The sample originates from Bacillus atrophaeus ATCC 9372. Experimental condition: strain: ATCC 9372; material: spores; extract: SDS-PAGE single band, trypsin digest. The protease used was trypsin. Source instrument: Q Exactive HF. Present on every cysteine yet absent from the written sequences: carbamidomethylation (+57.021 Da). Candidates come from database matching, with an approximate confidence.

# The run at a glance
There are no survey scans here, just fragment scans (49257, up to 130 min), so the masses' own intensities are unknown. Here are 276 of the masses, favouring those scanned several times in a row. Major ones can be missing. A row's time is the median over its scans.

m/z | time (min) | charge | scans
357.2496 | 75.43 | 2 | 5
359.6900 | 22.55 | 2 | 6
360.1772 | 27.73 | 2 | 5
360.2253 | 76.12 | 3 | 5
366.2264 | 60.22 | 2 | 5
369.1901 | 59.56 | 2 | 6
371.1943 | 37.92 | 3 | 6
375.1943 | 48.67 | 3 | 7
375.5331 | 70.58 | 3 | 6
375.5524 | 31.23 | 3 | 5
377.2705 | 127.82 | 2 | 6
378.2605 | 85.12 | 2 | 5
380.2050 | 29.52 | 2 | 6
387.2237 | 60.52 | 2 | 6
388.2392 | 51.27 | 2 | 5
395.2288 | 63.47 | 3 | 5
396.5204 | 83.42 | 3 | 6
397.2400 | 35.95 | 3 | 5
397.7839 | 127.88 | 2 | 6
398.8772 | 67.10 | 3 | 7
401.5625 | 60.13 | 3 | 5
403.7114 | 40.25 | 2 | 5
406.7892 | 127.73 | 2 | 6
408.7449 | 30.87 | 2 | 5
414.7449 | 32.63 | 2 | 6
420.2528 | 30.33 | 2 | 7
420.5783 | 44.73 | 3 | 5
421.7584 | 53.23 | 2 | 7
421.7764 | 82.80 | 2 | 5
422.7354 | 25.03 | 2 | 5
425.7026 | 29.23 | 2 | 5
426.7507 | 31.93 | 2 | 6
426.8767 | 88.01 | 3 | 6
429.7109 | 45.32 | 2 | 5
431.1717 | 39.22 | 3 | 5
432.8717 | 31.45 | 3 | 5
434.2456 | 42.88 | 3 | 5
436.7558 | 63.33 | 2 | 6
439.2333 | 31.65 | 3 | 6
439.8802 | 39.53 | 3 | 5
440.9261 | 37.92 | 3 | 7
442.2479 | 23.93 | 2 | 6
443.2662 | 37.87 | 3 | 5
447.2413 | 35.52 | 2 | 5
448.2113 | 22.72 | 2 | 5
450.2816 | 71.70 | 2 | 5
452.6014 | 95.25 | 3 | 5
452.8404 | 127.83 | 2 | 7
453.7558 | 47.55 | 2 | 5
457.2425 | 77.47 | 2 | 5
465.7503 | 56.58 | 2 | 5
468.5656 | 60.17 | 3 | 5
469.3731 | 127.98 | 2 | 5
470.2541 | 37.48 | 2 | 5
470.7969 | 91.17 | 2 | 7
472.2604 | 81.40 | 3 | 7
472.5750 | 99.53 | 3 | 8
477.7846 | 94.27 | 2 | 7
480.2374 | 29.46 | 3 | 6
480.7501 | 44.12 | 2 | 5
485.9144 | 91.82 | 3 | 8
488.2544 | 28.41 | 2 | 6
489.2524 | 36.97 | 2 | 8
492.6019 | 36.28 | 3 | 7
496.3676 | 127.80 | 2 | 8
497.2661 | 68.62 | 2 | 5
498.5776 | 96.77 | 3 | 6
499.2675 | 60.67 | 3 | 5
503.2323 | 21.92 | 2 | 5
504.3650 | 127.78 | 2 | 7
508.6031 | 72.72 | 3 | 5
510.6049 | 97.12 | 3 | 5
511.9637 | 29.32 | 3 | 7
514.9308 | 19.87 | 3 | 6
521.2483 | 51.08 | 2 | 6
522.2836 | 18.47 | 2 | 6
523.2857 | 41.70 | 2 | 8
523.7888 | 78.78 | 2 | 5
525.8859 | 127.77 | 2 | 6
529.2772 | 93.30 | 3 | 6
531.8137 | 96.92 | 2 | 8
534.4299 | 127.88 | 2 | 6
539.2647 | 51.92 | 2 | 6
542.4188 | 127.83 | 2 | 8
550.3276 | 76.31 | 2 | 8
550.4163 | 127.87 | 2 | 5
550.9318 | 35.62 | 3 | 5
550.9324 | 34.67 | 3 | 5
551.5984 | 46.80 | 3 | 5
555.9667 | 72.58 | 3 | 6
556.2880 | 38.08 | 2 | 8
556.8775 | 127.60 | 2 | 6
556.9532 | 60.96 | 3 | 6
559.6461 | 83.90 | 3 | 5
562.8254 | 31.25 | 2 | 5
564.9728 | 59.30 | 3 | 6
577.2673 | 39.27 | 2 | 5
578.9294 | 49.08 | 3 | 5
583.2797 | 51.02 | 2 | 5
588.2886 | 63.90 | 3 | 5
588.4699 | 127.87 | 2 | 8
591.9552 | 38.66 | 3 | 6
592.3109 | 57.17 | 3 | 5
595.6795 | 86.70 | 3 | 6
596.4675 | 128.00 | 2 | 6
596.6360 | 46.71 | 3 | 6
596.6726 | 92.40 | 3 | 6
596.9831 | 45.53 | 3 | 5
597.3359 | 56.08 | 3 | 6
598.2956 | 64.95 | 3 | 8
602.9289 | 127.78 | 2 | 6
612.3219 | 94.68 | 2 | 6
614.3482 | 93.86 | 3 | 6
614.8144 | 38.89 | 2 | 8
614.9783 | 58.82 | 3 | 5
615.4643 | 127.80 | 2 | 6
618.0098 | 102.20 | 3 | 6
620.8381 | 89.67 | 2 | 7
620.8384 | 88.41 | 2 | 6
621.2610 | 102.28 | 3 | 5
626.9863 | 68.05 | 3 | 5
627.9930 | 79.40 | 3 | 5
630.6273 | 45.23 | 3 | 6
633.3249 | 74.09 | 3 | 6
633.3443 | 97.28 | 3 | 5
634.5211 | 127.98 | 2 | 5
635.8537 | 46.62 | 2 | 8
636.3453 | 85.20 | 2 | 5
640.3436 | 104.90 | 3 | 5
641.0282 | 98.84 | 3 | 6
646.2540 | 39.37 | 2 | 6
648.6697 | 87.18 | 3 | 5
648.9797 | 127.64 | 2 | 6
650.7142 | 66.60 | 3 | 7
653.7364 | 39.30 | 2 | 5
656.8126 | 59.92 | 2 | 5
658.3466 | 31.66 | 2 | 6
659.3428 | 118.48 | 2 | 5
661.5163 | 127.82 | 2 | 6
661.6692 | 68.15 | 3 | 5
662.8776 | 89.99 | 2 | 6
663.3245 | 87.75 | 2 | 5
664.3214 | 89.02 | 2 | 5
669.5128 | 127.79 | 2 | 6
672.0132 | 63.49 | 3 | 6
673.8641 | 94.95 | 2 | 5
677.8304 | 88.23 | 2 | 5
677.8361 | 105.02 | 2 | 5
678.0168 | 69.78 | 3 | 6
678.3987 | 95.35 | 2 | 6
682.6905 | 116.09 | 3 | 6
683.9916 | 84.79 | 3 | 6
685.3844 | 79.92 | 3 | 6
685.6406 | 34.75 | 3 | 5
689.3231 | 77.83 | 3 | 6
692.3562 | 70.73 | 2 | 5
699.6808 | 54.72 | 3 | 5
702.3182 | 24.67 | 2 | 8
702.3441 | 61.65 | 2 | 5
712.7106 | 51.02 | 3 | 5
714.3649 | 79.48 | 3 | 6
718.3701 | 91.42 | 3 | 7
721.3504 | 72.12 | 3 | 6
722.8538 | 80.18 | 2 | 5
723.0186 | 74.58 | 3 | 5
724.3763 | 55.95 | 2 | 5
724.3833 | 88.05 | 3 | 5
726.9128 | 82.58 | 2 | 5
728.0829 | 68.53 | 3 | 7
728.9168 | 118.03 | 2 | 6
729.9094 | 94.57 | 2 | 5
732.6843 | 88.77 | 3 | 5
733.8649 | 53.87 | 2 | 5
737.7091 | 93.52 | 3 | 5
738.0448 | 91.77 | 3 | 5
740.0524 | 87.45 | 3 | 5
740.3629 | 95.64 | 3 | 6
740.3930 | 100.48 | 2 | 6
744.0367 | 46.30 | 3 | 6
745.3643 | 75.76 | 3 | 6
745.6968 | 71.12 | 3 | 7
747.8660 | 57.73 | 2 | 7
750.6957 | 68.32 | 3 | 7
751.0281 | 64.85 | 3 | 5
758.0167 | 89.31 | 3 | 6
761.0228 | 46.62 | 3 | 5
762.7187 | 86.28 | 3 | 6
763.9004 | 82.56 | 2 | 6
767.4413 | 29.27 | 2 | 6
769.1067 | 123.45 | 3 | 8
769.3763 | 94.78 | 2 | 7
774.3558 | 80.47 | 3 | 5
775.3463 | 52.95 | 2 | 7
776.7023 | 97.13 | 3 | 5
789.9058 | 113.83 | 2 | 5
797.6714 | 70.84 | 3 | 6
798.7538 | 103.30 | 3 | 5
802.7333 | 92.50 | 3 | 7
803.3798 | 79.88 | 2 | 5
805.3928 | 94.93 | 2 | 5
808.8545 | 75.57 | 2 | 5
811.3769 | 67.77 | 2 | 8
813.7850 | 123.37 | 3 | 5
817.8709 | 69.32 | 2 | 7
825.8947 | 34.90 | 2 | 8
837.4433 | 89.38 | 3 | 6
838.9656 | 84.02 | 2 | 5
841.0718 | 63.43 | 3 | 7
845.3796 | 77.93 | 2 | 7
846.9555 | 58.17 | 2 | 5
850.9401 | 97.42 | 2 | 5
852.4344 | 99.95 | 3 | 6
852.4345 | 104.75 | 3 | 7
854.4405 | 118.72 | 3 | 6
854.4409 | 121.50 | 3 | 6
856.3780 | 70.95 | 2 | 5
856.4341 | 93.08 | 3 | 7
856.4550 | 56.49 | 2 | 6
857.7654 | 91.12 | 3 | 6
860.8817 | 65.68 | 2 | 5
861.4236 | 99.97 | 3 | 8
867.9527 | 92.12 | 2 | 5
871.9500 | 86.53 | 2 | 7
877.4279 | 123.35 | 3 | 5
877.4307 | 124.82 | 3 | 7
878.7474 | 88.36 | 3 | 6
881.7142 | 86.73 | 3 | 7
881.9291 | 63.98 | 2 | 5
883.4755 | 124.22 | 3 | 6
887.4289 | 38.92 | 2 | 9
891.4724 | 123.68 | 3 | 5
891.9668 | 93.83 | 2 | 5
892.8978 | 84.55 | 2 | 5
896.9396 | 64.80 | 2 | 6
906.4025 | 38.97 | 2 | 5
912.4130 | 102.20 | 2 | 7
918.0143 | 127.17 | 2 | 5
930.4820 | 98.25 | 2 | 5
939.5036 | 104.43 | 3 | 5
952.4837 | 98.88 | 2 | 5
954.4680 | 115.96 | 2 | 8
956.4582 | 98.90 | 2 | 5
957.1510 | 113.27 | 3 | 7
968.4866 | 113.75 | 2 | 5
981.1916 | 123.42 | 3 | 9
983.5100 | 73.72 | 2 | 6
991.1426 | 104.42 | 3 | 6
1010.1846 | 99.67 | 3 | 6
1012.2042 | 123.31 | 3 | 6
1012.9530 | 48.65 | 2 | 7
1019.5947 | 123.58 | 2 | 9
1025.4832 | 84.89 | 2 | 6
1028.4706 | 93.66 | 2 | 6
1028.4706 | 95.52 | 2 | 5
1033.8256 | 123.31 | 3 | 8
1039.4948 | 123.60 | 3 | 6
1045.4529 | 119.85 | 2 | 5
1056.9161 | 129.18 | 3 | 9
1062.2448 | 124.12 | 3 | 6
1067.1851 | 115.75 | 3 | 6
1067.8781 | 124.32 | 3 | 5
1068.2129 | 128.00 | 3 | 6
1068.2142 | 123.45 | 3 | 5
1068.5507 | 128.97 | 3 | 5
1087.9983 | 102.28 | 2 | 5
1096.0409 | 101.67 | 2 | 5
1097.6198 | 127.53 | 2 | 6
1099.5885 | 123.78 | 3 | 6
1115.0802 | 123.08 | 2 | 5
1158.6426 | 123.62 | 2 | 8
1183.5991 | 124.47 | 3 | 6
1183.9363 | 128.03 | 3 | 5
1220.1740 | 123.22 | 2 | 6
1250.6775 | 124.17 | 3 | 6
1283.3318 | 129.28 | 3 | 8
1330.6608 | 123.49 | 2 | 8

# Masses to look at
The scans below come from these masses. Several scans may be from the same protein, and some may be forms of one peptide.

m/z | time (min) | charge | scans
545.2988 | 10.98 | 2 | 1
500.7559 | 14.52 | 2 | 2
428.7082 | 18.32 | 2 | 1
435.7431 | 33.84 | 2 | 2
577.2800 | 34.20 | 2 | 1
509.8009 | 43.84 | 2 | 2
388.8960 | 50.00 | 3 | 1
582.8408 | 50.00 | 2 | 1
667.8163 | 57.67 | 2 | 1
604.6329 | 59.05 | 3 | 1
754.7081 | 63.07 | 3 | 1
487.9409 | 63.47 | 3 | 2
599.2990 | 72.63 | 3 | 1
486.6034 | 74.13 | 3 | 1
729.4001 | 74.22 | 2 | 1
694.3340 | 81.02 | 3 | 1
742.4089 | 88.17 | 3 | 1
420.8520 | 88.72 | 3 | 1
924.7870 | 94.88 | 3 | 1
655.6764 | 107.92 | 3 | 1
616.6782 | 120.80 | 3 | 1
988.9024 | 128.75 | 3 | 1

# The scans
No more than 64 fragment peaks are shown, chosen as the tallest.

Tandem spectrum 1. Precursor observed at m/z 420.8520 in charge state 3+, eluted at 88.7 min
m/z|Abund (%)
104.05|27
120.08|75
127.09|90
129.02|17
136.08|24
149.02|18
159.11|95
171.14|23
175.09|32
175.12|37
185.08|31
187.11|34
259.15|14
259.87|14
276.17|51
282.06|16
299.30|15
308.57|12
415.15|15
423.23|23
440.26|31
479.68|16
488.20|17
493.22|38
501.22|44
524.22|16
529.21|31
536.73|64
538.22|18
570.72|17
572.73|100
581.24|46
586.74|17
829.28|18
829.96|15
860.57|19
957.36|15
Peptide: unidentified

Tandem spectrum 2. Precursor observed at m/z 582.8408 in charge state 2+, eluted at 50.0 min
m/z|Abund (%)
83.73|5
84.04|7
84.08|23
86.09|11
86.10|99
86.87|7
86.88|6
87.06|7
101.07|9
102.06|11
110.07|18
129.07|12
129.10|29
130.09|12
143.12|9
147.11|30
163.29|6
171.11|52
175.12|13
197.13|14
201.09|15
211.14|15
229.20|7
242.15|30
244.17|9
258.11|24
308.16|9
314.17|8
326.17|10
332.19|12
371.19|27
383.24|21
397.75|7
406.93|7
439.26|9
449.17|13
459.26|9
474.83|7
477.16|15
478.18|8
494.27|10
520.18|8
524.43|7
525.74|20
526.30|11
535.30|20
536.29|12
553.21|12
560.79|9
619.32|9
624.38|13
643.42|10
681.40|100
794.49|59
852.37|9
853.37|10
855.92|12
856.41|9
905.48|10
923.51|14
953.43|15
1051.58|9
Peptide: LGAELGIQHVK
Match confidence: 0.99
Lower-ranked matches: none
Source protein: UDP-N-acetylmuramoylalanine--D-glutamate ligase (murD, A0ABM5LW72)
Fragment annotation:
84.04,imm(E-H2O)
84.08,imm(K-NH3)
86.10,imm(L/I)
101.07,imm(Q)
102.06,imm(E)
110.07,imm(H)
129.07,internal GA
129.10,y1-H2O+
130.09,y1-NH3+
143.12,a2+
147.11,y1+
171.11,b2+
201.09,internal AE
242.15,b3+
258.11,internal GAE
314.17,internal AEL
371.19,b4+
383.24,y3+
397.75,y7++
494.27,y4-NH3+
624.38,y5+
681.40,y6+
794.49,y7+
1051.58,y10+

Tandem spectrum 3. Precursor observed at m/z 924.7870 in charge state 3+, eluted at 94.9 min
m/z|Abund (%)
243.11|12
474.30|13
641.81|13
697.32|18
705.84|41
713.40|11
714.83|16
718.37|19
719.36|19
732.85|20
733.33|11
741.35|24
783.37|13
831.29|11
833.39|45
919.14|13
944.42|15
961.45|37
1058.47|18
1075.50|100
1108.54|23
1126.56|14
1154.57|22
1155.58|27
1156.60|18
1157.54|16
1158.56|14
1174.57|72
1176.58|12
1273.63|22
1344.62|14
Peptide: QNVYLHQLESDTAVVNQDDETVVR
Match confidence: 0.90
Lower-ranked matches: none
Source protein: UDP-N-acetylmuramoylalanine--D-glutamate ligase (murD, A0ABM5LW72)
Fragment annotation:
243.11,b2+
474.30,y4+
705.84,b12-H2O++
714.83,b12++
718.37,y6+
741.35,b13-H2O++
833.39,y7+
944.42,y8-NH3+
961.45,y8+
1058.47,y9-NH3+
1075.50,y9+
1108.54,b9-NH3+
1157.54,y10-NH3+
1174.57,y10+
1273.63,y11+

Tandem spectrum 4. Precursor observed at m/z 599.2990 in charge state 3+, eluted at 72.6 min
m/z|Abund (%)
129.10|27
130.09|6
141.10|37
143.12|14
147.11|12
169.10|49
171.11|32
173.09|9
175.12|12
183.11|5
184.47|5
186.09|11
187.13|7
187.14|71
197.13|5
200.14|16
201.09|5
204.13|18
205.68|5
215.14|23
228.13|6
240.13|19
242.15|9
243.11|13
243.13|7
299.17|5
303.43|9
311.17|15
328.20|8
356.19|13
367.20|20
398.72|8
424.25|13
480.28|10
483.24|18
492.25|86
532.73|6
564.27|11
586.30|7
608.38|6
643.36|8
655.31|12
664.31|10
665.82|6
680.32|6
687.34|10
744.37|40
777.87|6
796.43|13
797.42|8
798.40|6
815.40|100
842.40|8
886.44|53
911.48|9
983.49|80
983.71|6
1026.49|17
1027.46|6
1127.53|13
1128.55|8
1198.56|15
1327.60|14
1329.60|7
Peptide: LGANIEATDDGMKIYGK
Match confidence: 0.99
Lower-ranked matches: none
Source protein: 3-phosphoshikimate 1-carboxyvinyltransferase (aroA, A0ABM5LY41)
Fragment annotation:
129.10,y1-H2O+
130.09,y1-NH3+
143.12,a2+
147.11,y1+
171.11,b2+
204.13,y2+
242.15,b3+
243.11,internal GAN
299.17,internal ANI
328.20,a4+
356.19,b4+
367.20,y3+
398.72,y7++
480.28,y4+
564.27,y10++
608.38,y5+
655.31,y12-H2O++
664.31,y12++
777.87,y14++
796.43,y7+
1026.49,y9+
1127.53,y10+
1198.56,y11+
1327.60,y12+
Probably mixed in: TLPAAGTYTFR, charge 2, m/z 599.32; its peaks: y1+ 175.12, b2+ 215.14, y4+ 586.30, y5+ 687.34, y6+ 744.37, y7+ 815.40, y8+ 886.44, y9+ 983.49

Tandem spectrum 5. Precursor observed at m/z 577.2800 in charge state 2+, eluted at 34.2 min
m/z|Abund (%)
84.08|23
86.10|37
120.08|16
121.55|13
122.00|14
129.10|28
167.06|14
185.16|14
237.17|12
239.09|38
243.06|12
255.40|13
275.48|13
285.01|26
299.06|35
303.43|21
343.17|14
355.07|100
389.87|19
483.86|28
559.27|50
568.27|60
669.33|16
Peptide: unidentified

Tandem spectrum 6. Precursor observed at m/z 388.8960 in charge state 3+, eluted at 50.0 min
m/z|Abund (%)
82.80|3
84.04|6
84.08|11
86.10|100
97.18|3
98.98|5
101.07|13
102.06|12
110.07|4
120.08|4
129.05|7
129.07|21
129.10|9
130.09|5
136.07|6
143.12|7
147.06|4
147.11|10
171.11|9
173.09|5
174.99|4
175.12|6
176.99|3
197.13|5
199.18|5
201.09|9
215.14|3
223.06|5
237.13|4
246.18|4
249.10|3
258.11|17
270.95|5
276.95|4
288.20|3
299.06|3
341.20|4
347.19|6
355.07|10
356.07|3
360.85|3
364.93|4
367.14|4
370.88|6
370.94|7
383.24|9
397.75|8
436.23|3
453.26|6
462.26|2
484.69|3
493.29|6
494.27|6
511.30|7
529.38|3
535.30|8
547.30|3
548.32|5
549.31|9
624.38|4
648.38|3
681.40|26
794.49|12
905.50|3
Same neutral mass as scan 2, in a different charge state and at about the same time. Shared peaks include scan 2's b2+, y1+, y3+, y5+, y6+, y7+ and y7++.
Peptide: LGAELGIQHVK
Match confidence: 0.99
Lower-ranked matches: none
Source protein: UDP-N-acetylmuramoylalanine--D-glutamate ligase (murD, A0ABM5LW72)
Fragment annotation:
84.04,imm(E-H2O)
84.08,imm(K-NH3)
86.10,imm(L/I)
101.07,imm(Q)
102.06,imm(E)
110.07,imm(H)
129.07,internal GA
129.10,y1-H2O+
130.09,y1-NH3+
143.12,a2+
147.11,y1+
171.11,b2+
173.09,internal AE-CO
201.09,internal AE
237.13,internal HV
246.18,y2+
258.11,internal GAE
341.20,y6++
383.24,y3+
397.75,y7++
436.23,internal GIQH
453.26,y8-H2O++
462.26,y8++
493.29,y4-H2O+
494.27,y4-NH3+
511.30,y4+
624.38,y5+
681.40,y6+
794.49,y7+

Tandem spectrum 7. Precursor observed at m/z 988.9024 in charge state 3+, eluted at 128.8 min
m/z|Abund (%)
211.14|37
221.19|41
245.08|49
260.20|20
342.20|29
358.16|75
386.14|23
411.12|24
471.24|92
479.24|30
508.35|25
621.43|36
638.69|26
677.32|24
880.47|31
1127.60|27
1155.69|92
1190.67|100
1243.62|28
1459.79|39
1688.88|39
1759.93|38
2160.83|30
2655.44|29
Peptide: LIDEIPIIALLATQAEGTTIIKDAAELK selected as M+1
Match confidence: 0.90
Lower-ranked matches: none
Source protein: 3-phosphoshikimate 1-carboxyvinyltransferase (aroA, A0ABM5LY41)
Fragment annotation:
260.20,y2+
342.20,b3+
358.16,internal IDE
471.24,b4+
508.35,internal PIIAL
621.43,internal PIIALL
880.47,y17++
1190.67,y23++
1459.79,y14+
1688.88,y16+
1759.93,y17+

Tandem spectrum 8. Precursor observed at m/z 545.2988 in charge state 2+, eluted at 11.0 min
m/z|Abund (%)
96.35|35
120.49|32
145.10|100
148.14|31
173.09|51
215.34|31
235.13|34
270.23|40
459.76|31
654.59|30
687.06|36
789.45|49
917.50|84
Peptide: TAGASNEAIKK
Match confidence: 0.60
Lower-ranked matches: none
Source protein: UDP-N-acetylmuramoylalanine--D-glutamate ligase (murD, A0ABM5LW72), if the peptide is right
Fragment annotation:
145.10,a2+
173.09,b2+
789.45,y7+
917.50,y9+

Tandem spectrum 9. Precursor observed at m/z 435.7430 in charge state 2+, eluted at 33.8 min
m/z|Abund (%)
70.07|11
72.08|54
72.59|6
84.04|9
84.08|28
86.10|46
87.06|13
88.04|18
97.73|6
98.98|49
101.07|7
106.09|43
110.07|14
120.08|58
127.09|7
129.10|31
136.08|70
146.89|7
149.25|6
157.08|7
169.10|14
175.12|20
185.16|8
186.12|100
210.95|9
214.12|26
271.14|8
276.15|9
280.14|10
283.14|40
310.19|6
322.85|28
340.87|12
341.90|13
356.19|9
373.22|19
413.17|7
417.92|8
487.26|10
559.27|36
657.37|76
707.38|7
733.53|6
Peptide: NVGLNPTR
Match confidence: 0.99
Lower-ranked matches: none
Source protein: 3-phosphoshikimate 1-carboxyvinyltransferase (aroA, A0ABM5LY41)
Fragment annotation:
70.07,imm(P)
72.08,imm(V)
86.10,imm(L/I)
87.06,a1+
175.12,y1+
186.12,a2+
214.12,b2+
271.14,b3+
356.19,y3-NH3+
373.22,y3+
487.26,y4+
657.37,y6+

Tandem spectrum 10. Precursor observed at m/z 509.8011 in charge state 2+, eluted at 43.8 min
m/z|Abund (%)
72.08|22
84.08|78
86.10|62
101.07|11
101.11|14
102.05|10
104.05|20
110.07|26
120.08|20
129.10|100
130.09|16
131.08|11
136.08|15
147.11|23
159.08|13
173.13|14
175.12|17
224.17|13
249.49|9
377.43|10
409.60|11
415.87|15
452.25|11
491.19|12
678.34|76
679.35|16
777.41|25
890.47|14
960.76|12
Peptide: KLVPESFAK
Match confidence: 0.99
Lower-ranked matches: none
Source protein: Gluconate permease (BATR1942_18020, A0ABM5M2V7)
Fragment annotation:
72.08,imm(V)
84.08,imm(K-NH3)
86.10,imm(L/I)
101.11,a1+
102.05,imm(E)
120.08,imm(F)
129.10,y1-H2O+
130.09,y1-NH3+
147.11,y1+
224.17,b2-H2O+
452.25,y4+
678.34,y6+
777.41,y7+

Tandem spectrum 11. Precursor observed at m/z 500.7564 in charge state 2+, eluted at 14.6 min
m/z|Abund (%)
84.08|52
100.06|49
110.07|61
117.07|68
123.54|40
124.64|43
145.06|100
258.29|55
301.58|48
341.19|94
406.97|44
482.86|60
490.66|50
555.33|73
Peptide: SGSDVTIHGK
Match confidence: 0.90
Lower-ranked matches: none
Source protein: 3-phosphoshikimate 1-carboxyvinyltransferase (aroA, A0ABM5LY41)
Fragment annotation:
84.08,imm(K-NH3)
110.07,imm(H)
117.07,a2+
145.06,b2+
341.19,y3+
555.33,y5+

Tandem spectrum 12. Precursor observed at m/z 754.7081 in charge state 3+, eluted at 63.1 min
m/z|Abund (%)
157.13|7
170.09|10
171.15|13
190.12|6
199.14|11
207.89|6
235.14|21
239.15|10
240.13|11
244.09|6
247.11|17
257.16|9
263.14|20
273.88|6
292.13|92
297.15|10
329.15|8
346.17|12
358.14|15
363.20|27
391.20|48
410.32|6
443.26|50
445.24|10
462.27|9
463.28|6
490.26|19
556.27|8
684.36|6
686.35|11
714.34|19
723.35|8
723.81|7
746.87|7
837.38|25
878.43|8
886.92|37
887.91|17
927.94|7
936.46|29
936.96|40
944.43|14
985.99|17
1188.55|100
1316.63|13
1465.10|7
Peptide: GAYVVVNDQKPFEENEPAQK
Match confidence: 0.90
Lower-ranked matches: none
Source protein: UDP-N-acetylmuramoylalanine--D-glutamate ligase (murD, A0ABM5LW72)
Fragment annotation:
171.15,internal VV-CO
199.14,internal VV
235.14,internal YV-CO
244.09,internal DQ
257.16,y2-H2O+
263.14,internal YV
292.13,b3+
297.15,internal PAQ
358.14,internal NDQ
363.20,a4+
391.20,b4+
443.26,y4+
462.27,a5+
490.26,b5+
686.35,y6+
714.34,y12-NH3++
837.38,y14++
886.92,y15++
927.94,y16-NH3++
936.46,y16++
936.96,y16++ isotope
944.43,y8+
985.99,y17++
1188.55,y10+
1316.63,y11+

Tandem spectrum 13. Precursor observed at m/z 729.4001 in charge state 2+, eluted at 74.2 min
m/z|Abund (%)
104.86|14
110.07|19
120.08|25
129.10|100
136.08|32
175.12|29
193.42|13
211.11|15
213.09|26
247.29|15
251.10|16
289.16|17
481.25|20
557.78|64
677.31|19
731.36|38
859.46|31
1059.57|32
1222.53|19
Peptide: LGVETVKAELENR
Match confidence: 0.90
Lower-ranked matches: none
Source protein: Sulfite reductase [NADPH] hemoprotein beta-component (cysI, A0ABM5M115)
Fragment annotation:
175.12,y1+
289.16,y2+
731.36,y6+
859.46,y7+
1059.57,y9+

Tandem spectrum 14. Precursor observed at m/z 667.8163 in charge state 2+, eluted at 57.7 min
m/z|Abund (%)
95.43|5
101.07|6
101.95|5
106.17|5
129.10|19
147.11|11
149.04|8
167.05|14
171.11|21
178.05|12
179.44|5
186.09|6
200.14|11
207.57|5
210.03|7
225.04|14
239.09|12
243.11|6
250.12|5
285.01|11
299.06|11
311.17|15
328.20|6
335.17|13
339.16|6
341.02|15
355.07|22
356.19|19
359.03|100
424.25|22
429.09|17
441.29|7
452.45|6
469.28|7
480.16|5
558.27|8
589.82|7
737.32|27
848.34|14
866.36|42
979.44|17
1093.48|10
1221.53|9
Relative to scan 4, the neutral mass is about 461.26 Da lighter. The peaks in common include scan 4's b2+, b4+ and y1+. Moved by the same mass: that scan's y7+ to 335.17 (y3+ here), y11+ to 737.32 (y7+ here), y12+ to 866.36 (y8+ here).
Peptide: LGANIEATDDGMK
Match confidence: 0.99
Lower-ranked matches: none
Source protein: 3-phosphoshikimate 1-carboxyvinyltransferase (aroA, A0ABM5LY41)
Fragment annotation:
129.10,y1-H2O+
147.11,y1+
171.11,b2+
243.11,internal GAN
328.20,a4+
335.17,y3+
339.16,b4-NH3+
356.19,b4+
469.28,b5+
737.32,y7+
848.34,y8-H2O+
866.36,y8+
979.44,y9+
1093.48,y10+
1221.53,y12+

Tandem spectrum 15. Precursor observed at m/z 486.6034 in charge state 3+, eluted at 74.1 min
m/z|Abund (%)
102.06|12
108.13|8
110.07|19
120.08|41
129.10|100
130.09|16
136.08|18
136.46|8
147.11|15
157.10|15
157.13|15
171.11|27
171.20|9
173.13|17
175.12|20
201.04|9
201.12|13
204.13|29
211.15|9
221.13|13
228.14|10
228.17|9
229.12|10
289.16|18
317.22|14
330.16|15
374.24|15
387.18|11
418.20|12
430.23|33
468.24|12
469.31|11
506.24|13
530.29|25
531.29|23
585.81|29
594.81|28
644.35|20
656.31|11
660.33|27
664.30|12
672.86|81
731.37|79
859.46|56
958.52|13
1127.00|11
Same neutral mass as scan 13, at another charge and at about the same time. The peaks in common include that scan's y1+, y2+, y6+ and y7+.
Peptide: LGVETVKAELENR
Match confidence: 0.99
Lower-ranked matches: none
Source protein: Sulfite reductase [NADPH] hemoprotein beta-component (cysI, A0ABM5M115)
Fragment annotation:
102.06,imm(E)
129.10,internal GV-CO
157.10,internal GV
171.11,b2+
173.13,internal TV-CO
175.12,y1+
201.12,internal TV
228.17,internal VK
229.12,internal VE
289.16,y2+
330.16,internal VET
387.18,internal GVET
418.20,y3+
430.23,y7++
530.29,y9++
531.29,y4+
585.81,y10-H2O++
594.81,y10++
644.35,y11++
660.33,y5+
672.86,y12++
731.37,y6+
859.46,y7+
958.52,y8+

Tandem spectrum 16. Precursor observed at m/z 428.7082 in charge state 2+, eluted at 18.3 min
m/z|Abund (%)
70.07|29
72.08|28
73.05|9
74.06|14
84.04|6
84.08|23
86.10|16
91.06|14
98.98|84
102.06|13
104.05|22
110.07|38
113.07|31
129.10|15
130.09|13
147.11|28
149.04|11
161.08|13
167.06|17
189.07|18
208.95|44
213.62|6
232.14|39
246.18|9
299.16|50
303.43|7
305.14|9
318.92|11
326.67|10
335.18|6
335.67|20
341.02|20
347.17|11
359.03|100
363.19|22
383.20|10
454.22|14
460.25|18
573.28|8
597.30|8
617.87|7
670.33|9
Peptide: MGAHIDGR
Match confidence: 0.99
Lower-ranked matches: none
Source protein: 3-phosphoshikimate 1-carboxyvinyltransferase (aroA, A0ABM5LY41)
Fragment annotation:
86.10,imm(L/I)
104.05,imm(M)
110.07,imm(H)
161.08,a2+
189.07,b2+
232.14,y2+
299.16,y5++
347.17,y3+
363.19,y7++
460.25,y4+

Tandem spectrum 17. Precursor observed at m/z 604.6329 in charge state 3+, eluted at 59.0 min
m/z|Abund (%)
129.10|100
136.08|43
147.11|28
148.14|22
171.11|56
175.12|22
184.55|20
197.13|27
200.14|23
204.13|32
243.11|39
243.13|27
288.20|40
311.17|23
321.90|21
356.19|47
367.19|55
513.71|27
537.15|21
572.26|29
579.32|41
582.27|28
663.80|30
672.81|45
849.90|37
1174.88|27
Relative to scan 4, the neutral mass is about 16.00 Da heavier. The peaks in common include scan 4's b2+, b4+, y1+, y2+ and y3+. Shifted by that mass, divided by the ion's charge: that scan's y10++ to 572.26.
Peptide: LGANIEATDDGM(ox)KIYGK
Match confidence: 0.90
Lower-ranked matches: none
Source protein: 3-phosphoshikimate 1-carboxyvinyltransferase (aroA, A0ABM5LY41)
Fragment annotation:
129.10,y1-H2O+
136.08,imm(Y)
147.11,y1+
171.11,b2+
204.13,y2+
243.11,internal GAN
356.19,b4+
367.19,y3+
572.26,y10++
663.80,y12-NH3++
849.90,y16++

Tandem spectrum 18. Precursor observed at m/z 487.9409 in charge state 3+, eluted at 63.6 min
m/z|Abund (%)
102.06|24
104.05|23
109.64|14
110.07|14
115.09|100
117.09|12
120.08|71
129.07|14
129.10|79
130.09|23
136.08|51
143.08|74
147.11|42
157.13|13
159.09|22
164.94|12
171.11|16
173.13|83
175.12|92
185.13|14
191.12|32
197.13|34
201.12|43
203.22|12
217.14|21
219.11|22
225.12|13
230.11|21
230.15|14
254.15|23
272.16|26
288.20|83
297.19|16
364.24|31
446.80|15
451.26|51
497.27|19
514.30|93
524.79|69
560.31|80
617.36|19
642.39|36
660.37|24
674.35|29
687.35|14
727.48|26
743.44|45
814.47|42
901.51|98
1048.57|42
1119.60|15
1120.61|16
Peptide: AASLAFSATKPLER
Match confidence: 0.99
Lower-ranked matches: none
Source protein: UDP-N-acetylmuramoylalanine--D-glutamate ligase (murD, A0ABM5LW72)
Fragment annotation:
102.06,imm(E)
115.09,a2+
120.08,imm(F)
143.08,b2+
157.13,internal LA-CO
173.13,internal SL-CO
175.12,y1+
185.13,internal LA
191.12,internal AF-CO
201.12,internal SL
219.11,internal AF
230.11,b3+
230.15,internal TK
254.15,internal ASL-H2O
272.16,internal ASL
451.26,y8++
497.27,y4-NH3+
514.30,y4+
524.79,y9++
560.31,y10++
642.39,y5+
660.37,y12++
743.44,y6+
814.47,y7+
901.51,y8+
1048.57,y9+
1119.60,y10+
1120.61,y10+ isotope

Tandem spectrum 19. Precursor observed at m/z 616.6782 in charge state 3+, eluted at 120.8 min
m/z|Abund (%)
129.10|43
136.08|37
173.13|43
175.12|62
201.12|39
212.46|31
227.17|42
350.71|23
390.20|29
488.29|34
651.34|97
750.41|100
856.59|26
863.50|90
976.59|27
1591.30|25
Peptide: SLNLSNTAAILVYEALR
Match confidence: 0.90
Lower-ranked matches: none
Source protein: Putative tRNA (cytidine(34)-2'-O)-methyltransferase (BATR1942_02060, A0ABM5LU44)
Fragment annotation:
136.08,imm(Y)
173.13,a2+
175.12,y1+
201.12,b2+
227.17,internal IL
488.29,y4+
651.34,y5+
750.41,y6+
863.50,y7+
976.59,y8+

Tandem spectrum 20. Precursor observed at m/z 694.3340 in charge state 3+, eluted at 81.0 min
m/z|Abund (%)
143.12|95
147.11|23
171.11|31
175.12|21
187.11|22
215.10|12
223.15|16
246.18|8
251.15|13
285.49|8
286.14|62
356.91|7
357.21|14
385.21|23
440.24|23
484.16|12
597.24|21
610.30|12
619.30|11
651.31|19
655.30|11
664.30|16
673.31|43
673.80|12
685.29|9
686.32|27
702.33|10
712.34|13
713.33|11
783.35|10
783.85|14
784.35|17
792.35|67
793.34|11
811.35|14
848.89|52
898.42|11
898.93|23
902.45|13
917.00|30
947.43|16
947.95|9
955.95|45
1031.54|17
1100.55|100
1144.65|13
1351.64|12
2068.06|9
Peptide: GIDVICGEHPTSLFDQHR
Match confidence: 0.99
Lower-ranked matches: none
Source protein: UDP-N-acetylmuramoylalanine--D-glutamate ligase (murD, A0ABM5LW72)
Fragment annotation:
143.12,a2+
171.11,b2+
175.12,y1+
187.11,internal DV-CO
215.10,internal DV
286.14,b3+
357.21,a4+
385.21,b4+
440.24,y3+
484.16,internal CGEH
610.30,y10-H2O++
619.30,y10++
702.33,y5+
712.34,y12++
783.35,y13-H2O++
783.85,y13-NH3++
784.35,y13-NH3++ isotope
792.35,y13++
848.89,y14++
898.42,y15++
898.93,y15++ isotope
902.45,y7+
947.43,y16-NH3++
955.95,y16++
1100.55,y9+

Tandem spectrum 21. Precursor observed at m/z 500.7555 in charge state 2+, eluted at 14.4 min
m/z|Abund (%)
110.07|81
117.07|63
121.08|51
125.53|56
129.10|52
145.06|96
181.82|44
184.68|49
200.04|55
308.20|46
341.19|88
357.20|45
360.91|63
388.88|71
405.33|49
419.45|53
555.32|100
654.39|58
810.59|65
Same precursor as scan 11 and at about the same time. The peaks in common include scan 11's b2+, y3+ and y5+.
Peptide: SGSDVTIHGK
Match confidence: 0.90
Lower-ranked matches: none
Source protein: 3-phosphoshikimate 1-carboxyvinyltransferase (aroA, A0ABM5LY41)
Fragment annotation:
110.07,imm(H)
117.07,a2+
129.10,y1-H2O+
145.06,b2+
341.19,y3+
555.32,y5+
654.39,y6+

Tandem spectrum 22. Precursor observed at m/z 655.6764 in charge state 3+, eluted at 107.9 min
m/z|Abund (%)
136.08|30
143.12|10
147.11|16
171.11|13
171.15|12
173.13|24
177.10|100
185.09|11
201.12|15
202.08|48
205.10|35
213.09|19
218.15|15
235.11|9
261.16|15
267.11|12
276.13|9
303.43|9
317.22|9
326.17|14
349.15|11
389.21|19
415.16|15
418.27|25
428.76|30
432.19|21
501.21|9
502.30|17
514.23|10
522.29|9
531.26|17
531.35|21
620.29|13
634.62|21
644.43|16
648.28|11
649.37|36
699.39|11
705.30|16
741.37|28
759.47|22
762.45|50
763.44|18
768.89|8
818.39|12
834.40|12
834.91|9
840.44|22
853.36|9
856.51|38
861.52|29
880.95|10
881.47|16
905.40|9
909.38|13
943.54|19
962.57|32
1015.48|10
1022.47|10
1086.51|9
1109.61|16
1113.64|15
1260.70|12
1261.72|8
Peptide: GFAYEHFGLSPDIITVAK
Match confidence: 0.99
Lower-ranked matches: none
Source protein: Acetylornithine aminotransferase (argD, A0ABM5LVE9)
Fragment annotation:
136.08,imm(Y)
143.12,internal GL-CO
147.11,y1+
171.11,internal GL
177.10,a2+
185.09,internal SP
201.12,y2-NH3+
205.10,b2+
213.09,internal PD
218.15,y2+
235.11,internal AY
267.11,internal EH
276.13,b3+
317.22,y3+
326.17,internal PDI
418.27,y4+
428.76,y8++
501.21,internal AYEH
531.35,y5+
644.43,y6+
699.39,y13++
705.30,b6+
759.47,y7+
856.51,y8+
880.95,y16++
909.38,b8+
943.54,y9+
1022.47,b9+
1113.64,y11+
1260.70,y12+

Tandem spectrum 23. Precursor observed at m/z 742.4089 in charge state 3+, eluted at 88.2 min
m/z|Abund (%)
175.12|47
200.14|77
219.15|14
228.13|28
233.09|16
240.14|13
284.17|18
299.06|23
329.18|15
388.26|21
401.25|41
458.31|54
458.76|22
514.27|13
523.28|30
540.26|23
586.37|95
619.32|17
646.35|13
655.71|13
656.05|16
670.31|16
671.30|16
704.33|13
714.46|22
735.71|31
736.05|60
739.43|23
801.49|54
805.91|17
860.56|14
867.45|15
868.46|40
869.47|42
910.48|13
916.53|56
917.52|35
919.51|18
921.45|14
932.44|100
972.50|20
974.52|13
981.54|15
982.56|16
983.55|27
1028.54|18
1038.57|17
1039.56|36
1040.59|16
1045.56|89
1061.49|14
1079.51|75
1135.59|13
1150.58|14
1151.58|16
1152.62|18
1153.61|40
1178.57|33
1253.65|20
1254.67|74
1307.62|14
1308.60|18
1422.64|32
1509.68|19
Peptide: MEKEQVLQNQHFLVLGLAK
Match confidence: 0.60
Lower-ranked matches: none
Source protein: UDP-N-acetylmuramoylalanine--D-glutamate ligase (murD, A0ABM5LW72), if the peptide is right
Fragment annotation:
200.14,y2-H2O+
233.09,a2+
388.26,y4+
860.56,y8+
910.48,b15-H2O++
1038.57,y18-H2O++
Probably mixed in: EGFVRDVEFVEDSKQGIIR, charge 3, m/z 741.72; its peaks: y1+ 175.12, y4+ 458.31, y5+ 586.37, y6+ 714.46, y7+ 801.49, b8+ 932.44, y9+ 1045.56, b9+ 1079.51, b11+ 1307.62, b13+ 1509.68

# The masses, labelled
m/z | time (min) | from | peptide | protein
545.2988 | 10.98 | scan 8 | TAGASNEAIKK (uncertain) | murD, if the peptide is right
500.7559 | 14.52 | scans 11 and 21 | SGSDVTIHGK | aroA
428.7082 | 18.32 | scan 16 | MGAHIDGR | aroA
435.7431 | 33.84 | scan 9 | NVGLNPTR | aroA
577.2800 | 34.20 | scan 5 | unlabelled | -
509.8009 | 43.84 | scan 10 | KLVPESFAK | Gluconate permease (A0ABM5M2V7)
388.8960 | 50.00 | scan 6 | LGAELGIQHVK | murD
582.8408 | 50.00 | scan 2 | LGAELGIQHVK | murD
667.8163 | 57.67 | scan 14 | LGANIEATDDGMK | aroA
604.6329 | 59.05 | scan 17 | LGANIEATDDGM(ox)KIYGK | aroA
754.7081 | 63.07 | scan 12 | GAYVVVNDQKPFEENEPAQK | murD
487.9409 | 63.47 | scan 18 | AASLAFSATKPLER | murD
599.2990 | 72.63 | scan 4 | LGANIEATDDGMKIYGK | aroA
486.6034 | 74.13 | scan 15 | LGVETVKAELENR | cysI
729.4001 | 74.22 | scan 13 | LGVETVKAELENR | cysI
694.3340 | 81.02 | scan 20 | GIDVICGEHPTSLFDQHR | murD
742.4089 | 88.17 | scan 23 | MEKEQVLQNQHFLVLGLAK (uncertain) | murD, if the peptide is right
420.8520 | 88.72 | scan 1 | unlabelled | -
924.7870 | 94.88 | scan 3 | QNVYLHQLESDTAVVNQDDETVVR | murD
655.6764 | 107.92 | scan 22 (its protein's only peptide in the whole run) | GFAYEHFGLSPDIITVAK | argD (rests on one peptide)
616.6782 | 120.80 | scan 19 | SLNLSNTAAILVYEALR | Putative tRNA (cytidine(34)-2'-O)-methyltransferase (A0ABM5LU44)
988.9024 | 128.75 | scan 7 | LIDEIPIIALLATQAEGTTIIKDAAELK selected as M+1 | aroA

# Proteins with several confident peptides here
- Scans 2, 3, 6, 12, 18 and 20: 5 peptides of UDP-N-acetylmuramoylalanine--D-glutamate ligase (murD, A0ABM5LW72). These scans cover residues 32-51, 56-73, 209-232, 239-252 and 389-399 of its 451 residues. Scans 8 and 23 may belong here too.
- Scans 4, 7, 9, 11, 14, 16, 17 and 21: 6 peptides of 3-phosphoshikimate 1-carboxyvinyltransferase (aroA, A0ABM5LY41). These scans cover residues 64-73, 131-138, 253-260, 310-337 and 354-370 of its 428 residues.